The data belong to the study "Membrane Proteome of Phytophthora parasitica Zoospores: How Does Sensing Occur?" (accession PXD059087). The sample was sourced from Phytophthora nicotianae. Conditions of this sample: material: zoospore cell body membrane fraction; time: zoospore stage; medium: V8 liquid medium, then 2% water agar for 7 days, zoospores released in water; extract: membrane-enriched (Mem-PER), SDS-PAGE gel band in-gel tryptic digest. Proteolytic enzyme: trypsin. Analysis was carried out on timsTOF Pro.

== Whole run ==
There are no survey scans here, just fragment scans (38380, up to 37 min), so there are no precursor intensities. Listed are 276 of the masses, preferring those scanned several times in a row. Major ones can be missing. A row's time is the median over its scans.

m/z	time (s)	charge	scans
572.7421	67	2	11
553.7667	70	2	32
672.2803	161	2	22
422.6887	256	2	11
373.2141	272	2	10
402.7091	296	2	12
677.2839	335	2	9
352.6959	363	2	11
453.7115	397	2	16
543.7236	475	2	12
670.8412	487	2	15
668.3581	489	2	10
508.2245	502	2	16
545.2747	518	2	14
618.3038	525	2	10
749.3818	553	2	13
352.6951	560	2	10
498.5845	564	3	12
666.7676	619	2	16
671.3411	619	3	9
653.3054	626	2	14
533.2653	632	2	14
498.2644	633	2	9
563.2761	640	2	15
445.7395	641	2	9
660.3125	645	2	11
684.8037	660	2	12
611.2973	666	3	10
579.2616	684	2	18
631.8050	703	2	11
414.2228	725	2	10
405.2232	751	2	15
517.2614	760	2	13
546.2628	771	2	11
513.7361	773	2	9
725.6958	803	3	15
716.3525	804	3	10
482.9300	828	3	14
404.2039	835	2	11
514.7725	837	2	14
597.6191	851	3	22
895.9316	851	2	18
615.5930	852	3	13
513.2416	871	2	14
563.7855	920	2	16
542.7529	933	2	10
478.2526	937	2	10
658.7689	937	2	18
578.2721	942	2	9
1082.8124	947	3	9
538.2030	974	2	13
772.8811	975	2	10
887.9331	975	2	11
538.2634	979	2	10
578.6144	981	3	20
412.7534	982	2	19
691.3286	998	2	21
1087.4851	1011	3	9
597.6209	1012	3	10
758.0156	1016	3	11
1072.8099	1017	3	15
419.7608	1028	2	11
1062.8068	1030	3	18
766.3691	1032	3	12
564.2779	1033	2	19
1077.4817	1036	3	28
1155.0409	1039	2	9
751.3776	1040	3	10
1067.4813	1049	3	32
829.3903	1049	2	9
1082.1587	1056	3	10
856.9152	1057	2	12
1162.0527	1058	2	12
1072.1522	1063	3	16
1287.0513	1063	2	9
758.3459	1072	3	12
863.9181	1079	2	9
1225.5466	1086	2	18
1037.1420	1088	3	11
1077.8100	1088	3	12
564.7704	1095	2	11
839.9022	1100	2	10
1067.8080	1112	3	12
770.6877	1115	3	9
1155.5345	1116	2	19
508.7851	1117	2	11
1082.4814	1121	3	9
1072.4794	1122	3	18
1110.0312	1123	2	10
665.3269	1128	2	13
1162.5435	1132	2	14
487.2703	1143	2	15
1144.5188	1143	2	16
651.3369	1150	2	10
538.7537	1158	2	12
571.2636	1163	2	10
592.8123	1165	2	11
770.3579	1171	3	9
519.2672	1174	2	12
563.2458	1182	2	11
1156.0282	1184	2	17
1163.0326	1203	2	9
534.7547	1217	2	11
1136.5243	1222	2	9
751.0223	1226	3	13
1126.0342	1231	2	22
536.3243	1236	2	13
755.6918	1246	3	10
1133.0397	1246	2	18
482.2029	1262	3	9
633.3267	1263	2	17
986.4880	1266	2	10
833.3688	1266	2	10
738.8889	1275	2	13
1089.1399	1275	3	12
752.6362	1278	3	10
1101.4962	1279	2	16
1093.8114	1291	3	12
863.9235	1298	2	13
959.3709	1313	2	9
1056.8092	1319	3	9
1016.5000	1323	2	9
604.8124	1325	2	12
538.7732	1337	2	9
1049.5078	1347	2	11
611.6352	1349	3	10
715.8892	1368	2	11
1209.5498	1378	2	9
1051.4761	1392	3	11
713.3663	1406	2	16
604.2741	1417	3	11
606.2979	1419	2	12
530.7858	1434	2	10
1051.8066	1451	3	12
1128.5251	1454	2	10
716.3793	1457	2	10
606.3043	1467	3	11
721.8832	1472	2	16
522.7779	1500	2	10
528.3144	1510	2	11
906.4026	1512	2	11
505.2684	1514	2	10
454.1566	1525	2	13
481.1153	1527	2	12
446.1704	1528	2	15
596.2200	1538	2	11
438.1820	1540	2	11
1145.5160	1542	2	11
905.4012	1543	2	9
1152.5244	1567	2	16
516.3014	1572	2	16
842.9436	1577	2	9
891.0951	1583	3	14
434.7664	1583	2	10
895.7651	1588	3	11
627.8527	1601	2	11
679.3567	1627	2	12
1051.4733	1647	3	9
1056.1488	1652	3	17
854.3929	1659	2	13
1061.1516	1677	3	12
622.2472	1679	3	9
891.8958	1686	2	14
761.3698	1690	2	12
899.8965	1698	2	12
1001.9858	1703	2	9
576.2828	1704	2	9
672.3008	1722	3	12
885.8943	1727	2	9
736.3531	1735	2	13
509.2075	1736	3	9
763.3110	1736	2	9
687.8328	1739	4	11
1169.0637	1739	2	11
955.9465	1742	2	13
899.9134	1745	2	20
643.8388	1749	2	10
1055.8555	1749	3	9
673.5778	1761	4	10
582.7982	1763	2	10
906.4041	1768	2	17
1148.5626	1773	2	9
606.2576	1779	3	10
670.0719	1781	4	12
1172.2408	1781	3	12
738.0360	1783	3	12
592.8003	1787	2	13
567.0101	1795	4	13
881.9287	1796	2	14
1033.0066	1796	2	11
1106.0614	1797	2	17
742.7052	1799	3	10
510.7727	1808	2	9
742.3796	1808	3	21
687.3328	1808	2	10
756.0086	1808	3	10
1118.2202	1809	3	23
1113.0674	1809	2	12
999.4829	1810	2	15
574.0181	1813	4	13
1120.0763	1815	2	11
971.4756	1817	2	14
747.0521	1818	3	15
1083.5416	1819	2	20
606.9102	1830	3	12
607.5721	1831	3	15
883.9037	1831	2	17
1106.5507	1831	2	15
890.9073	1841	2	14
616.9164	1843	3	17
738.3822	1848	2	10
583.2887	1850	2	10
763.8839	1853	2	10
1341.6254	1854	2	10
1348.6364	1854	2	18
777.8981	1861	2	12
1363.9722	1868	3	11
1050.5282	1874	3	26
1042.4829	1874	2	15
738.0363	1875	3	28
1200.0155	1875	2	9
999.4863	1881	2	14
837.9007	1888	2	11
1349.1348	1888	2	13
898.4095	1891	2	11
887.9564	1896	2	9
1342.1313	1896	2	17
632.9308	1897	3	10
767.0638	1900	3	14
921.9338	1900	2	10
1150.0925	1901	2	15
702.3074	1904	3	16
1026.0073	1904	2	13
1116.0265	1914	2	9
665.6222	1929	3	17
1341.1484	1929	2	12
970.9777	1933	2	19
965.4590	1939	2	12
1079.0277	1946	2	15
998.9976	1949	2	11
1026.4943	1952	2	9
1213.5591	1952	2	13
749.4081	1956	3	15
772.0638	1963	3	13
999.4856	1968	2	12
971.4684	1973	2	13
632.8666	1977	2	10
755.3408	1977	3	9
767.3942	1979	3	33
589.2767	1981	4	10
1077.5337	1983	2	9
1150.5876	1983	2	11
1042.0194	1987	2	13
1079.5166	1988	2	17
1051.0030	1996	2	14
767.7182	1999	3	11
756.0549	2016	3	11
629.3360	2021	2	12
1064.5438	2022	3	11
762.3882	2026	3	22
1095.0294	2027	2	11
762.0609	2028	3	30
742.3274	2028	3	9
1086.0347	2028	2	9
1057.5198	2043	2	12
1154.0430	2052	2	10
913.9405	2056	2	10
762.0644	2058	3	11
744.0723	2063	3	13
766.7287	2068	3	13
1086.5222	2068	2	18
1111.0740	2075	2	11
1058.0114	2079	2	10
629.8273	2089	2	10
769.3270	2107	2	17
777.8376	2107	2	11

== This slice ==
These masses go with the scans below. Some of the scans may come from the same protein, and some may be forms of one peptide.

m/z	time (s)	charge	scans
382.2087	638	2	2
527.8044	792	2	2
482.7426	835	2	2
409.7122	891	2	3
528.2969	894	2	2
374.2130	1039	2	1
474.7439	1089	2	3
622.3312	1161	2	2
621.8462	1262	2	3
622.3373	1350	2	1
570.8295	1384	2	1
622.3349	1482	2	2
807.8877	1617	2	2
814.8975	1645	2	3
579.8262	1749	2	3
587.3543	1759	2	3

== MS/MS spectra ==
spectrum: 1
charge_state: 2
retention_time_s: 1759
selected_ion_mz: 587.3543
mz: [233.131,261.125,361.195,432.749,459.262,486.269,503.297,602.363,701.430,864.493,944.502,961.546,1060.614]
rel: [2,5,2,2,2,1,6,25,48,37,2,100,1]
Fragment ions: 503.297 y4; 602.363 y5 +V; 701.430 y6 +V; 864.493 y7 +Y; 432.749 y7²⁺; 961.546 y8 +P; 1060.614 y9 +V; 486.269 y4-NH3; 261.125 int PY; 459.262 int VPYV
Sequence: LVPYVVNTLR
ID confidence: 99%

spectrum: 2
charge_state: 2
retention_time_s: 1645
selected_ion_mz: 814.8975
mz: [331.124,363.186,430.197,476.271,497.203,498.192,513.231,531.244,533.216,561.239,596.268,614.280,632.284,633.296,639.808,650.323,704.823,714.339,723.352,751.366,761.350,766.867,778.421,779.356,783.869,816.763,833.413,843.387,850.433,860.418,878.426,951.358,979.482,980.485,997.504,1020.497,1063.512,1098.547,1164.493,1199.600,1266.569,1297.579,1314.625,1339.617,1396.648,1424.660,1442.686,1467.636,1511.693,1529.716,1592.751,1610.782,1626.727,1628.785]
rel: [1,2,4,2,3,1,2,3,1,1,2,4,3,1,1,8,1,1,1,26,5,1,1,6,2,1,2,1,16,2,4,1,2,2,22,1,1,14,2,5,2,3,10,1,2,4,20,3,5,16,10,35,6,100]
Fragment ions: 363.186 y3 +ESK; 476.271 y4 +L; 650.323 y5 +C[Propionamide]; 751.366 y6 +T; 850.433 y7 +V; 997.504 y8 +F; 1098.547 y9 +T; 1199.600 y10 +T; 1314.625 y11 +D; 1442.686 y12 +Q; 1529.716 y13 +S; 430.197 b4; 531.244 b5 +T; 632.284 b6 +T; 779.356 b7 +F; 878.426 b8 +V; 979.482 b9 +T; 633.296 y5-NH3; 833.413 y7-NH3; 980.485 y8-NH3; 1424.660 y12-H2O; 1511.693 y13-H2O; 513.231 b5-H2O; 614.280 b6-H2O; 761.350 b7-H2O; 860.418 b8-H2O; 1628.785 p; 331.124 int SQD
Sequence: VSQDTTFVTC[Propionamide]LESK
ID confidence: 90%

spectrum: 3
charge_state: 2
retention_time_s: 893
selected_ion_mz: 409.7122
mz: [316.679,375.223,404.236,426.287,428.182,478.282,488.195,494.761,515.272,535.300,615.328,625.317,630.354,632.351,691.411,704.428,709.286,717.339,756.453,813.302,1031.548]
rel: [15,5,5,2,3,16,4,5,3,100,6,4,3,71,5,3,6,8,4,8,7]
Fragment ions: 478.282 y4; 535.300 y5 +G; 632.351 y6 +P; 316.679 y6²⁺; 404.236 y3-NH3; 615.328 y6-NH3
Sequence: DAPGGVFR
ID confidence: 90%

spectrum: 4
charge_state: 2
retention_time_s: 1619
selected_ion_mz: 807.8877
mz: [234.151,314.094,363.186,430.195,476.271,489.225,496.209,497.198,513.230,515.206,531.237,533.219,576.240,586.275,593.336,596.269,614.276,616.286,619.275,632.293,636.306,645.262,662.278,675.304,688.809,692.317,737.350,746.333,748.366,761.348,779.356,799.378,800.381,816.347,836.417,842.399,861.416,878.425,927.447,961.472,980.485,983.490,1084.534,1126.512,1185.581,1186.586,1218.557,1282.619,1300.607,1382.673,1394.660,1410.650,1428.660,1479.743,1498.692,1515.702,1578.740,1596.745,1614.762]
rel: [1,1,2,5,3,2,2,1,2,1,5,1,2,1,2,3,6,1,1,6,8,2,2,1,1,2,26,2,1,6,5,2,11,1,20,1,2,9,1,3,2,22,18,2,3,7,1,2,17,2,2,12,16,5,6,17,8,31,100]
Against scan 2, this peptide measures about 14.02 Da lighter. Shared peaks include that scan's b4, b5, b6, b7, b8, y3 and y4. Moved by the same mass: that scan's y5 to 636.306, y6 to 737.350, y7 to 836.417, y8 to 983.490, y9 to 1084.534.
Fragment ions: 363.186 y3 +ESK; 476.271 y4 +L; 636.306 y5 +C[Carbamidomethyl]; 737.350 y6 +T; 836.417 y7 +V; 983.490 y8 +F; 1084.534 y9 +T; 1185.581 y10 +T; 1300.607 y11 +D; 1428.660 y12 +Q; 1515.702 y13 +S; 430.195 b4; 531.237 b5 +T; 632.293 b6 +T; 779.356 b7 +F; 878.425 b8 +V; 619.275 y5-NH3; 1410.650 y12-H2O; 513.230 b5-H2O; 614.276 b6-H2O; 761.348 b7-H2O; 961.472 b9-H2O; 799.378 p-NH3²⁺; 1614.762 p
Sequence: VSQDTTFVTC[Carbamidomethyl]LESK
ID confidence: 99%

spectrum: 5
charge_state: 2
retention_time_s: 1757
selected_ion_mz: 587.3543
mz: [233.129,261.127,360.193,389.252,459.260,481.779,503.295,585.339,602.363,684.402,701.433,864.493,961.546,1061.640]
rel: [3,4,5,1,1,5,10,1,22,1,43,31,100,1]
The same precursor as scan 1 and at about the same time. The peaks in common include scan 1's y4, y5, y6, y7 and y8.
Fragment ions: 389.252 y3 +TLR; 503.295 y4 +N; 602.363 y5 +V; 701.433 y6 +V; 864.493 y7 +Y; 961.546 y8 +P; 585.339 y5-NH3; 684.402 y6-NH3; 360.193 int VPY; 459.260 int VPYV
Sequence: LVPYVVNTLR
ID confidence: 99%

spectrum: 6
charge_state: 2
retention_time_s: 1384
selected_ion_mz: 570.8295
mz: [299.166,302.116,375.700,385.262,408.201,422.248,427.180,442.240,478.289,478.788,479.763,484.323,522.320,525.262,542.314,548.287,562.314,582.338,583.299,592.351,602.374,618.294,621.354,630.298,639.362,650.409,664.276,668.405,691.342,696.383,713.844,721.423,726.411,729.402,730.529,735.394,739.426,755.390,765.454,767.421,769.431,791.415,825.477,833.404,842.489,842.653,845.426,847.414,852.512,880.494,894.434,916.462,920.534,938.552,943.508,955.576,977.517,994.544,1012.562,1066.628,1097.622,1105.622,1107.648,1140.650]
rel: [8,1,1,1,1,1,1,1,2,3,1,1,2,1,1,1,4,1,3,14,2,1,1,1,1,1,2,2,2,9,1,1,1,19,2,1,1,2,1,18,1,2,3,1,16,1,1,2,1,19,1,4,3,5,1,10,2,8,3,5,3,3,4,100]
Fragment ions: 592.351 y5; 729.402 y6 +H; 842.489 y7 +L; 955.576 y8 +L; 478.289 y8²⁺; 542.314 y9²⁺ +Q; 299.166 b3 +GQL; 696.383 b6 +LHF; 767.421 b7 +A; 880.494 b8 +I; 994.544 b9 +N; 825.477 y7-NH3; 938.552 y8-NH3; 375.700 b7-NH3²⁺; 977.517 b9-NH3; 739.426 a7; 852.512 a8; 562.314 p-NH3²⁺; 1140.650 p
Sequence: GQLLHFAINK
ID confidence: 99%

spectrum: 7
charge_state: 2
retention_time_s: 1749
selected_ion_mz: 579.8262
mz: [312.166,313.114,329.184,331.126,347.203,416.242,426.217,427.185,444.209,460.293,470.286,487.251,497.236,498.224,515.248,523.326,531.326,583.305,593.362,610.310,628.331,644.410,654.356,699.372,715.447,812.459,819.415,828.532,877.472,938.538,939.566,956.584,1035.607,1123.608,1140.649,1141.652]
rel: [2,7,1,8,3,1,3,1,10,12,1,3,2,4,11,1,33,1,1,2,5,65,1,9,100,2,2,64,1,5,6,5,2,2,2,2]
Fragment ions: 347.203 y3 +ATR; 460.293 y4 +L; 531.326 y5 +A; 644.410 y6 +L; 715.447 y7 +A; 828.532 y8 +L; 956.584 y9 +Q; 331.126 b3 +DSQ; 444.209 b4 +L; 515.248 b5 +A; 628.331 b6 +L; 699.372 b7 +A; 812.459 b8 +L; 939.566 y9-NH3; 470.286 y9-NH3²⁺; 313.114 b3-H2O; 427.185 b4-NH3; 497.236 b5-H2O; 498.224 b5-NH3; 487.251 a5; 329.184 int SQL
Sequence: DSQLALALATR
ID confidence: 99%

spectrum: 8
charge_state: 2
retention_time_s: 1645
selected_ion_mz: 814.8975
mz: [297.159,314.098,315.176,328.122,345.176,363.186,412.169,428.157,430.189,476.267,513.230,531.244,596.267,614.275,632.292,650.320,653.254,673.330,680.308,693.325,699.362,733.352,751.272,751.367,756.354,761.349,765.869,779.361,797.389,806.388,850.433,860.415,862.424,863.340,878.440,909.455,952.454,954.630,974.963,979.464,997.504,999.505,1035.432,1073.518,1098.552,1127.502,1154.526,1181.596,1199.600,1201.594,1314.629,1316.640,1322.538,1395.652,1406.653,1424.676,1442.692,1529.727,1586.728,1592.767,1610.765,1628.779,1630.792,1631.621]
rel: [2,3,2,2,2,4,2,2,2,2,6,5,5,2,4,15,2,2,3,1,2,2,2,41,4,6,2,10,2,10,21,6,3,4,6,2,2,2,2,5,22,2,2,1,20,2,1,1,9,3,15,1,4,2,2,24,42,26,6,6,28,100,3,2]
The same precursor as scan 2 and at about the same time. Recurring here: scan 2's y6, y7, y8, y9, y10, y11, y12 and y13.
Fragment ions: 363.186 y3 +ESK; 476.267 y4 +L; 650.320 y5 +C[Propionamide]; 751.367 y6 +T; 850.433 y7 +V; 997.504 y8 +F; 1098.552 y9 +T; 1199.600 y10 +T; 1314.629 y11 +D; 1442.692 y12 +Q; 1529.727 y13 +S; 430.189 b4; 531.244 b5 +T; 632.292 b6 +T; 779.361 b7 +F; 878.440 b8 +V; 979.464 b9 +T; 1395.652 b12 +C[Propionamide]LE; 345.176 y3-H2O; 733.352 y6-H2O; 1181.596 y10-H2O; 1424.676 y12-H2O; 756.354 y13-H2O²⁺; 297.159 b3-H2O; 513.230 b5-H2O; 614.275 b6-H2O; 761.349 b7-H2O; 860.415 b8-H2O; 806.388 p-NH3²⁺; 1628.779 p
Sequence: VSQDTTFVTC[Propionamide]LESK
ID confidence: 90%

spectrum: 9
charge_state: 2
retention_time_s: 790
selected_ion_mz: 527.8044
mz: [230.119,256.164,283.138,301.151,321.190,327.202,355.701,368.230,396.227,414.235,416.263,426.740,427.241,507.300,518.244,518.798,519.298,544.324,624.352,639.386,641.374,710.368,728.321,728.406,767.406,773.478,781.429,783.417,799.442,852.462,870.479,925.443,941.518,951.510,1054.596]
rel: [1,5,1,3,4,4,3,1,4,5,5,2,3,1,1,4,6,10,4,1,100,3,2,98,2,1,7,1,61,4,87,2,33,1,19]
Fragment ions: 416.263 y4; 544.324 y5 +Q; 641.374 y6 +P; 321.190 y6²⁺; 728.406 y7 +S; 799.442 y8 +A; 870.479 y9 +A; 941.518 y10 +A; 256.164 b3 +LAA; 327.202 b4 +A; 414.235 b5 +S; 767.406 b9; 624.352 y6-NH3; 355.701 y7-H2O²⁺; 781.429 y8-H2O; 852.462 y9-H2O; 426.740 y9-H2O²⁺; 396.227 b5-H2O; 518.798 p-H2O²⁺; 1054.596 p; 283.138 int PQG; 301.151 int AAAS
Sequence: LAAASPQGALR
ID confidence: 99%

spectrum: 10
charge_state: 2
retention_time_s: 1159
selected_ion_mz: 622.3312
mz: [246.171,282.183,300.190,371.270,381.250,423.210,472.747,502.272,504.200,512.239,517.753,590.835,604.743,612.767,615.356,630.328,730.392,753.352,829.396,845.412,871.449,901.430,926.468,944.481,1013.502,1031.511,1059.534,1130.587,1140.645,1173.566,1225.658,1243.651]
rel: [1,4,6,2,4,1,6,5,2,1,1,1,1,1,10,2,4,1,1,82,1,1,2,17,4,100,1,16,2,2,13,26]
Fragment ions: 502.272 y5; 615.356 y6 +I; 730.392 y7 +D; 845.412 y8 +N[Deamidated]; 423.210 y8²⁺; 944.481 y9 +V; 472.747 y9²⁺; 1031.511 y10 +S; 1130.587 y11 +V; 300.190 b3 +LVS; 926.468 y9-H2O; 1013.502 y10-H2O; 282.183 b3-H2O; 381.250 b4-H2O
Sequence: LVSVN[Deamidated]DIQGAAR
ID confidence: 99%

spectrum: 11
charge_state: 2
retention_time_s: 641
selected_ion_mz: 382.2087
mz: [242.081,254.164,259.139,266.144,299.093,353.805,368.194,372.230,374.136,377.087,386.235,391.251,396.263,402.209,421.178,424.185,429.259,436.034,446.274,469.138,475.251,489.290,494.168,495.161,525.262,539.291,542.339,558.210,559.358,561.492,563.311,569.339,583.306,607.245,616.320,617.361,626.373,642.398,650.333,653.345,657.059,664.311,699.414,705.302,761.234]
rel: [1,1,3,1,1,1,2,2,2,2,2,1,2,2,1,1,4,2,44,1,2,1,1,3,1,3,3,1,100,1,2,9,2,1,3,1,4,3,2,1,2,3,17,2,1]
Fragment ions: 446.274 y4; 559.358 y5 +L; 259.139 y2-NH3; 372.230 y3-NH3; 542.339 y5-NH3; 642.398 y6-CH4SO
Sequence: GM[Oxidation]LGITR
ID confidence: 55%
Runners-up: another sequence or form (confidence 45%)

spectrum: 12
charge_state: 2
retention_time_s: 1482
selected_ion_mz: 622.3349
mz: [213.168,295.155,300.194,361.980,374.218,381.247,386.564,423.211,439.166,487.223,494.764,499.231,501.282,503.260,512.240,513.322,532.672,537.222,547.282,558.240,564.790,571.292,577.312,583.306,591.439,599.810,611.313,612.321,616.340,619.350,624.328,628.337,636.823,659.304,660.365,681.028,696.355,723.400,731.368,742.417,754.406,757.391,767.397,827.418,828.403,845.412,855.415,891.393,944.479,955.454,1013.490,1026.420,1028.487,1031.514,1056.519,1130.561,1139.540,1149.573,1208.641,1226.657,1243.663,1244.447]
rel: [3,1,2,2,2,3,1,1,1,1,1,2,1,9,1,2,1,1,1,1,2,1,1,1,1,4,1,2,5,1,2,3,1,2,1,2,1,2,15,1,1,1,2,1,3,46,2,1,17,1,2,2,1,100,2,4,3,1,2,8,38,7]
Same precursor as scan 10, but 5 min later. A modification may sit on another residue here, which would move the fragments between the two sites. Shared peaks include scan 10's b3, y8, y8²⁺, y9 and y10.
Fragment ions: 374.218 y4; 503.260 y5 +Q[Deamidated]; 616.340 y6 +I; 731.368 y7 +D; 845.412 y8 +N; 423.211 y8²⁺; 944.479 y9 +V; 1031.514 y10 +S; 1130.561 y11 +V; 300.194 b3 +LVS; 628.337 b6 +VND; 1013.490 y10-H2O; 381.247 b4-H2O; 611.313 b6-NH3; 723.400 b7-H2O; 1243.663 p
Sequence: LVSVNDIQ[Deamidated]GAAR
ID confidence: 99%

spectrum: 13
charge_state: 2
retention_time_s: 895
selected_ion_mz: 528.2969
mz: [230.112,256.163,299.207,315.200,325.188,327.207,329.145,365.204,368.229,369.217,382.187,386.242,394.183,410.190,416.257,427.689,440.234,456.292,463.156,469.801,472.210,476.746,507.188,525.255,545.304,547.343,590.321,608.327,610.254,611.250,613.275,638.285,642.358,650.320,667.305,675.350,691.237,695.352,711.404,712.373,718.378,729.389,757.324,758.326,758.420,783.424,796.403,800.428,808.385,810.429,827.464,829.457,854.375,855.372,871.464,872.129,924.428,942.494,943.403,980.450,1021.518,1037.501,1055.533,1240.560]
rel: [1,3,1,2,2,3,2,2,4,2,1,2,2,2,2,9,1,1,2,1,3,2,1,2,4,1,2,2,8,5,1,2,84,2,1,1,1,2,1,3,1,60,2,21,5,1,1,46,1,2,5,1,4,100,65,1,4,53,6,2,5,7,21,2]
Against scan 9, the neutral mass is about 0.99 Da heavier. Shared peaks include that scan's b3, b4 and y4. Shifted by that mass: that scan's y5 to 545.304, y6 to 642.358, y7 to 729.389, y8 to 800.428, y9 to 871.464.
Fragment ions: 416.257 y4; 545.304 y5 +Q[Deamidated]; 642.358 y6 +P; 729.389 y7 +S; 365.204 y7²⁺; 800.428 y8 +A; 871.464 y9 +A; 942.494 y10 +A; 256.163 b3 +LAA; 327.207 b4 +A; 712.373 y7-NH3; 299.207 a4; 230.112 int AAS
Sequence: LAAASPQ[Deamidated]GALR
ID confidence: 98%

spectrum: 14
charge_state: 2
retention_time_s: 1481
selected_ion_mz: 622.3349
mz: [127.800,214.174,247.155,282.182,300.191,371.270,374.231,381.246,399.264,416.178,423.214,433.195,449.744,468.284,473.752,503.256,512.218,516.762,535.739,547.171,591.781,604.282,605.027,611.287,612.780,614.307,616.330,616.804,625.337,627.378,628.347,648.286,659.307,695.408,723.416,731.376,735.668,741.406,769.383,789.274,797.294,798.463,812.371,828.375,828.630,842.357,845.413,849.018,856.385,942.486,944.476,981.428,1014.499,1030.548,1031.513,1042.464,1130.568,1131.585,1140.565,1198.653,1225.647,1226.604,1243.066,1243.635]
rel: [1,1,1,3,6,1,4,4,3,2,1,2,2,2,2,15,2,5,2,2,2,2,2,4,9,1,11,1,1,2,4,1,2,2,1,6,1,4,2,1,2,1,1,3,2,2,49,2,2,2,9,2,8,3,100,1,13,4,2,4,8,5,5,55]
The same precursor as scan 12 and at about the same time. Recurring here: that scan's y5, y6, y7, y8, y8²⁺, y9, y10 and y11.
Fragment ions: 503.256 y5; 616.330 y6 +I; 731.376 y7 +D; 845.413 y8 +N; 423.214 y8²⁺; 944.476 y9 +V; 1031.513 y10 +S; 1130.568 y11 +V; 300.191 b3 +LVS; 399.264 b4 +V; 741.406 b7 +NDI; 828.375 y8-NH3; 1014.499 y10-NH3; 282.182 b3-H2O; 381.246 b4-H2O; 723.416 b7-H2O; 416.178 int SVND
Sequence: LVSVNDIQ[Deamidated]GAAR
ID confidence: 95%

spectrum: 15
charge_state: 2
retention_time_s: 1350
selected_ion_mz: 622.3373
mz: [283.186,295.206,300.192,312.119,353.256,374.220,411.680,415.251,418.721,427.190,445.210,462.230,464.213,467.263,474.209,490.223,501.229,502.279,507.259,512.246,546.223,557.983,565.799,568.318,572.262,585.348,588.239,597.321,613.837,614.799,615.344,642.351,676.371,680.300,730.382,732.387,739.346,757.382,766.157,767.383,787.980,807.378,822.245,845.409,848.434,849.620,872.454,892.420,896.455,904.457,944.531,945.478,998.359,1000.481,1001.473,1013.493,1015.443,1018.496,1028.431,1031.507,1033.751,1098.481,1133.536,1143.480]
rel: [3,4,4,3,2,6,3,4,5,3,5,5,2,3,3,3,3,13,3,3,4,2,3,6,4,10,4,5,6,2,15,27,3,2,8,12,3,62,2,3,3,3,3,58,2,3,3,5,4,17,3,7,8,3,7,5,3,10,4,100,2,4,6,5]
Same precursor as scan 12, but 2 min earlier. A modification may sit on another residue here, which would move the fragments between the two sites. The peaks in common include that scan's b3, y4, y8 and y10.
Fragment ions: 374.220 y4; 502.279 y5 +Q; 730.382 y7 +DI; 845.409 y8 +N[Deamidated]; 1031.507 y10 +SV; 565.799 y11²⁺ +V; 300.192 b3 +LVS; 1013.493 y10-H2O; 507.259 y10-H2O²⁺
Sequence: LVSVN[Deamidated]DIQGAAR
ID confidence: 99%

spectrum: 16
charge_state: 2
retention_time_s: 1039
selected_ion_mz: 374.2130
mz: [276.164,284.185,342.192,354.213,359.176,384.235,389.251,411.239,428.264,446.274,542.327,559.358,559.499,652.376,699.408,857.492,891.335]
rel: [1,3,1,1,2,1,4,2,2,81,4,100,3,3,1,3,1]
Fragment ions: 276.164 y2 +TR; 389.251 y3 +I; 446.274 y4 +G; 559.358 y5 +L; 359.176 b4; 428.264 y4-H2O; 542.327 y5-NH3
Sequence: GMLGITR
ID confidence: 99%

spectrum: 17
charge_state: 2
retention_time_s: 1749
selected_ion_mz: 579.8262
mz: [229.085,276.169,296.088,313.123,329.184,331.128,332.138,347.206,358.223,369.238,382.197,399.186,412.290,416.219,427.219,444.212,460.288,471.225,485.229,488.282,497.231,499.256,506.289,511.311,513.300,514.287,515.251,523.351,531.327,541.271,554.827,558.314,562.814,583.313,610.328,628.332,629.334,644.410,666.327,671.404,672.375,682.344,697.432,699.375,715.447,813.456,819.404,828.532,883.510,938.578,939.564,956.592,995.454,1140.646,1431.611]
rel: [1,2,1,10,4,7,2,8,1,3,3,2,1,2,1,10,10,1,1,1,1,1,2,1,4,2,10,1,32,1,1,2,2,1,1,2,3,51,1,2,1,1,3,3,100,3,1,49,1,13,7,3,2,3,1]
The same precursor as scan 7 and at about the same time. Recurring here: that scan's b7, y3, y4, y5, y6, y7, y8 and y9.
Fragment ions: 276.169 y2 +TR; 347.206 y3 +A; 460.288 y4 +L; 531.327 y5 +A; 644.410 y6 +L; 715.447 y7 +A; 358.223 y7²⁺; 828.532 y8 +L; 956.592 y9 +Q; 331.128 b3 +DSQ; 444.212 b4 +L; 515.251 b5 +A; 628.332 b6 +L; 699.375 b7 +A; 697.432 y7-H2O; 938.578 y9-H2O; 939.564 y9-NH3; 513.300 y10-H2O²⁺; 497.231 b5-H2O; 610.328 b6-H2O; 682.344 b7-NH3; 416.219 a4; 329.184 int SQL
Sequence: DSQLALALATR
ID confidence: 99%

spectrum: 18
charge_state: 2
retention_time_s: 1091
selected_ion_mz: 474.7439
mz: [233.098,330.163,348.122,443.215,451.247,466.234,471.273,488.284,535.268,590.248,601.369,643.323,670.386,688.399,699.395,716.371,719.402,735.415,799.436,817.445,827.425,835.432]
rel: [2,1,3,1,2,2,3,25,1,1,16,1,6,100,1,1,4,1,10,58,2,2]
Fragment ions: 488.284 y4; 601.369 y5 +I; 688.399 y6 +S; 817.445 y7 +E; 348.122 b3 +MES; 590.248 b5 +IE; 670.386 y6-H2O; 799.436 y7-H2O; 233.098 a2; 466.234 p-NH3²⁺
Sequence: MESIELAR
ID confidence: 99%

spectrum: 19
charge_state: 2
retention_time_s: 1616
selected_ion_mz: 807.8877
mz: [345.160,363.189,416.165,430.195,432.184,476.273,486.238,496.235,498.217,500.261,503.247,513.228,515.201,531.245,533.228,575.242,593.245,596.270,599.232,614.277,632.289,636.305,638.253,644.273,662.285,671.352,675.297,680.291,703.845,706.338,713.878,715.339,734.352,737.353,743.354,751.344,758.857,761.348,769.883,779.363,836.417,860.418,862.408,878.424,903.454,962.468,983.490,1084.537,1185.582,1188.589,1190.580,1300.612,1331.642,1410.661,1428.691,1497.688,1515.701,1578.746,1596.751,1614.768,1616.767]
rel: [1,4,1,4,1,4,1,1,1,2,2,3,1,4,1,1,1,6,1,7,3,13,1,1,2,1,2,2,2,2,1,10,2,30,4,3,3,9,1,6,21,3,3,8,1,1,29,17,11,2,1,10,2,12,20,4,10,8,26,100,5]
The same precursor as scan 4 and at about the same time. Shared peaks include scan 4's y5, y6, y7, y8, y9, y10, y11 and y13.
Fragment ions: 363.189 y3 +ESK; 476.273 y4 +L; 636.305 y5 +C[Carbamidomethyl]; 737.353 y6 +T; 836.417 y7 +V; 983.490 y8 +F; 1084.537 y9 +T; 1185.582 y10 +T; 1300.612 y11 +D; 1515.701 y13 +SQ; 430.195 b4; 531.245 b5 +T; 632.289 b6 +T; 779.363 b7 +F; 878.424 b8 +V; 1410.661 y12-H2O; 1497.688 y13-H2O; 513.228 b5-H2O; 614.277 b6-H2O; 761.348 b7-H2O; 860.418 b8-H2O; 503.247 a5; 1614.768 p
Sequence: VSQDTTFVTC[Carbamidomethyl]LESK
ID confidence: 99%

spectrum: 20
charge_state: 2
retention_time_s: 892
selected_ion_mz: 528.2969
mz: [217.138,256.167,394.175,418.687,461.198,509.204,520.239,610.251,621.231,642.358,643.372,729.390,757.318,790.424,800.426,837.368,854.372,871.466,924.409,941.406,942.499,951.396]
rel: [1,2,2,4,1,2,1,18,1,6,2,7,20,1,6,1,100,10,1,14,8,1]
Same precursor as scan 13 and at about the same time. Shared peaks include that scan's b3, y6, y7, y8, y9 and y10.
Fragment ions: 642.358 y6; 729.390 y7 +S; 800.426 y8 +A; 871.466 y9 +A; 942.499 y10 +A; 256.167 b3 +LAA
Sequence: LAAASPQ[Deamidated]GALR
ID confidence: 90%

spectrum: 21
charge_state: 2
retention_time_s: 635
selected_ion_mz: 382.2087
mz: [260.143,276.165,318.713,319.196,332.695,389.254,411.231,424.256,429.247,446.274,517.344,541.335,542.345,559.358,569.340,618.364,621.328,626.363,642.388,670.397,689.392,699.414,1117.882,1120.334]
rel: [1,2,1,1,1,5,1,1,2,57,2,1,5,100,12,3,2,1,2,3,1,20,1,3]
Relative to scan 16, the neutral mass is about 15.99 Da heavier. Shared peaks include scan 16's y2, y3, y4 and y5.
Fragment ions: 276.165 y2 +TR; 389.254 y3 +I; 446.274 y4 +G; 559.358 y5 +L; 429.247 y4-NH3; 541.335 y5-H2O; 424.256 b5-CH4SO
Sequence: GM[Oxidation]LGITR
ID confidence: 99%

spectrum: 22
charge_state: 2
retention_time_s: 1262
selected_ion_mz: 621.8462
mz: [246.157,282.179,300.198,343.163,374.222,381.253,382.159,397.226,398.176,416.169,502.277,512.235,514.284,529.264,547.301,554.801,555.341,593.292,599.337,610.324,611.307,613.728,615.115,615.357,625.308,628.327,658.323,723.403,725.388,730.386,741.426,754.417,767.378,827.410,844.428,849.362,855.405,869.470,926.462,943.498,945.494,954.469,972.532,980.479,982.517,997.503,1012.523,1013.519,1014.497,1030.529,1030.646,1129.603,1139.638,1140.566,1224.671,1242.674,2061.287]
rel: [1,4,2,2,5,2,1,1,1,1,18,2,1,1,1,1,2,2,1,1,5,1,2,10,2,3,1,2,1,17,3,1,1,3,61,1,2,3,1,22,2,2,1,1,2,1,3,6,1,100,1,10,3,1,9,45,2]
Against scan 10, the neutral mass is about 0.97 Da lighter. Shared peaks include scan 10's y5, y6 and y7. Moved by the same mass: scan 10's y8 to 844.428, y9 to 943.498, y10 to 1030.529, y11 to 1129.603.
Fragment ions: 246.157 y2 +AR; 374.222 y4 +GA; 502.277 y5 +Q; 615.357 y6 +I; 730.386 y7 +D; 844.428 y8 +N; 943.498 y9 +V; 1030.529 y10 +S; 1129.603 y11 +V; 628.327 b6; 741.426 b7 +I; 869.470 b8 +Q; 827.410 y8-NH3; 926.462 y9-NH3; 1012.523 y10-H2O; 1013.519 y10-NH3; 282.179 b3-H2O; 381.253 b4-H2O; 610.324 b6-H2O; 611.307 b6-NH3; 723.403 b7-H2O; 343.163 int NDI
Sequence: LVSVNDIQGAAR
ID confidence: 99%

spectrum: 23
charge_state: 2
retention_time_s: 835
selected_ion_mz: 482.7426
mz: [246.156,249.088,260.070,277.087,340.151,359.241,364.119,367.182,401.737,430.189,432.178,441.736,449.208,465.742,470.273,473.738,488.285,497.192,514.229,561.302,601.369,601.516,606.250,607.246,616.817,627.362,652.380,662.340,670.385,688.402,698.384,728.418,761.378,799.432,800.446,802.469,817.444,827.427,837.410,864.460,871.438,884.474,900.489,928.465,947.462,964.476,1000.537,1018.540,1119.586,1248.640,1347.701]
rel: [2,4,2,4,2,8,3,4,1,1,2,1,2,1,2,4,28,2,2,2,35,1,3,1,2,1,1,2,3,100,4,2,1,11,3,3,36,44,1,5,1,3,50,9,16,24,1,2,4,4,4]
Compared with scan 18, the neutral mass is about 16.00 Da heavier. The peaks in common include scan 18's y4, y5, y6 and y7. Shifted by that mass: scan 18's b3 to 364.119, b5 to 606.250.
Fragment ions: 246.156 y2 +AR; 359.241 y3 +L; 488.285 y4 +E; 601.369 y5 +I; 688.402 y6 +S; 817.444 y7 +E; 277.087 b2 +M[Oxidation]E; 364.119 b3 +S; 606.250 b5 +IE; 470.273 y4-H2O; 670.385 y6-H2O; 799.432 y7-H2O; 249.088 a2; 473.738 p-H2O²⁺; 964.476 p
Sequence: M[Oxidation]ESIELAR
ID confidence: 99%

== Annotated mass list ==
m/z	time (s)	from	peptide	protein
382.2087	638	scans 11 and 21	GM[Oxidation]LGITR	Clathrin heavy chain (W2GVQ7)
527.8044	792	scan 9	LAAASPQGALR	Clathrin heavy chain (W2GVQ7)
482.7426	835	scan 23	M[Oxidation]ESIELAR	Clathrin heavy chain (W2GVQ7)
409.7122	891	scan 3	DAPGGVFR	Clathrin heavy chain (W2GVQ7)
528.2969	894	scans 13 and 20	LAAASPQ[Deamidated]GALR	Clathrin heavy chain (W2GVQ7)
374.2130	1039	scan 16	GMLGITR	Clathrin heavy chain (W2GVQ7)
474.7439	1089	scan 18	MESIELAR	Clathrin heavy chain (W2GVQ7)
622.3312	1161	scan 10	LVSVN[Deamidated]DIQGAAR	Clathrin heavy chain (W2GVQ7)
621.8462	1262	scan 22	LVSVNDIQGAAR	Clathrin heavy chain (W2GVQ7)
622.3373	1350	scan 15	LVSVN[Deamidated]DIQGAAR	Clathrin heavy chain (W2GVQ7)
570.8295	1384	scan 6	GQLLHFAINK	Clathrin heavy chain (W2GVQ7)
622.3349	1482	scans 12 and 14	LVSVNDIQ[Deamidated]GAAR	Clathrin heavy chain (W2GVQ7)
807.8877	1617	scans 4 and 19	VSQDTTFVTC[Carbamidomethyl]LESK	Clathrin heavy chain (W2GVQ7)
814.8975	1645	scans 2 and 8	VSQDTTFVTC[Propionamide]LESK	Clathrin heavy chain (W2GVQ7)
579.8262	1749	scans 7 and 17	DSQLALALATR	Clathrin heavy chain (W2GVQ7)
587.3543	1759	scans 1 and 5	LVPYVVNTLR	Clathrin heavy chain (W2GVQ7)

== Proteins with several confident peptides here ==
- Scans 1, 2, 3, 4, 5, 6, 7, 8, 9, 10, 12, 13, 14, 15, 16, 17, 18, 19, 20, 21, 22 and 23: 9 peptides of Clathrin heavy chain (L915_08423, W2GVQ7). These scans cover residues 242-249, 303-316, 319-325, 327-336, 339-359, 376-398 and 435-442 of its 1719 residues. Scan 11 may belong here too.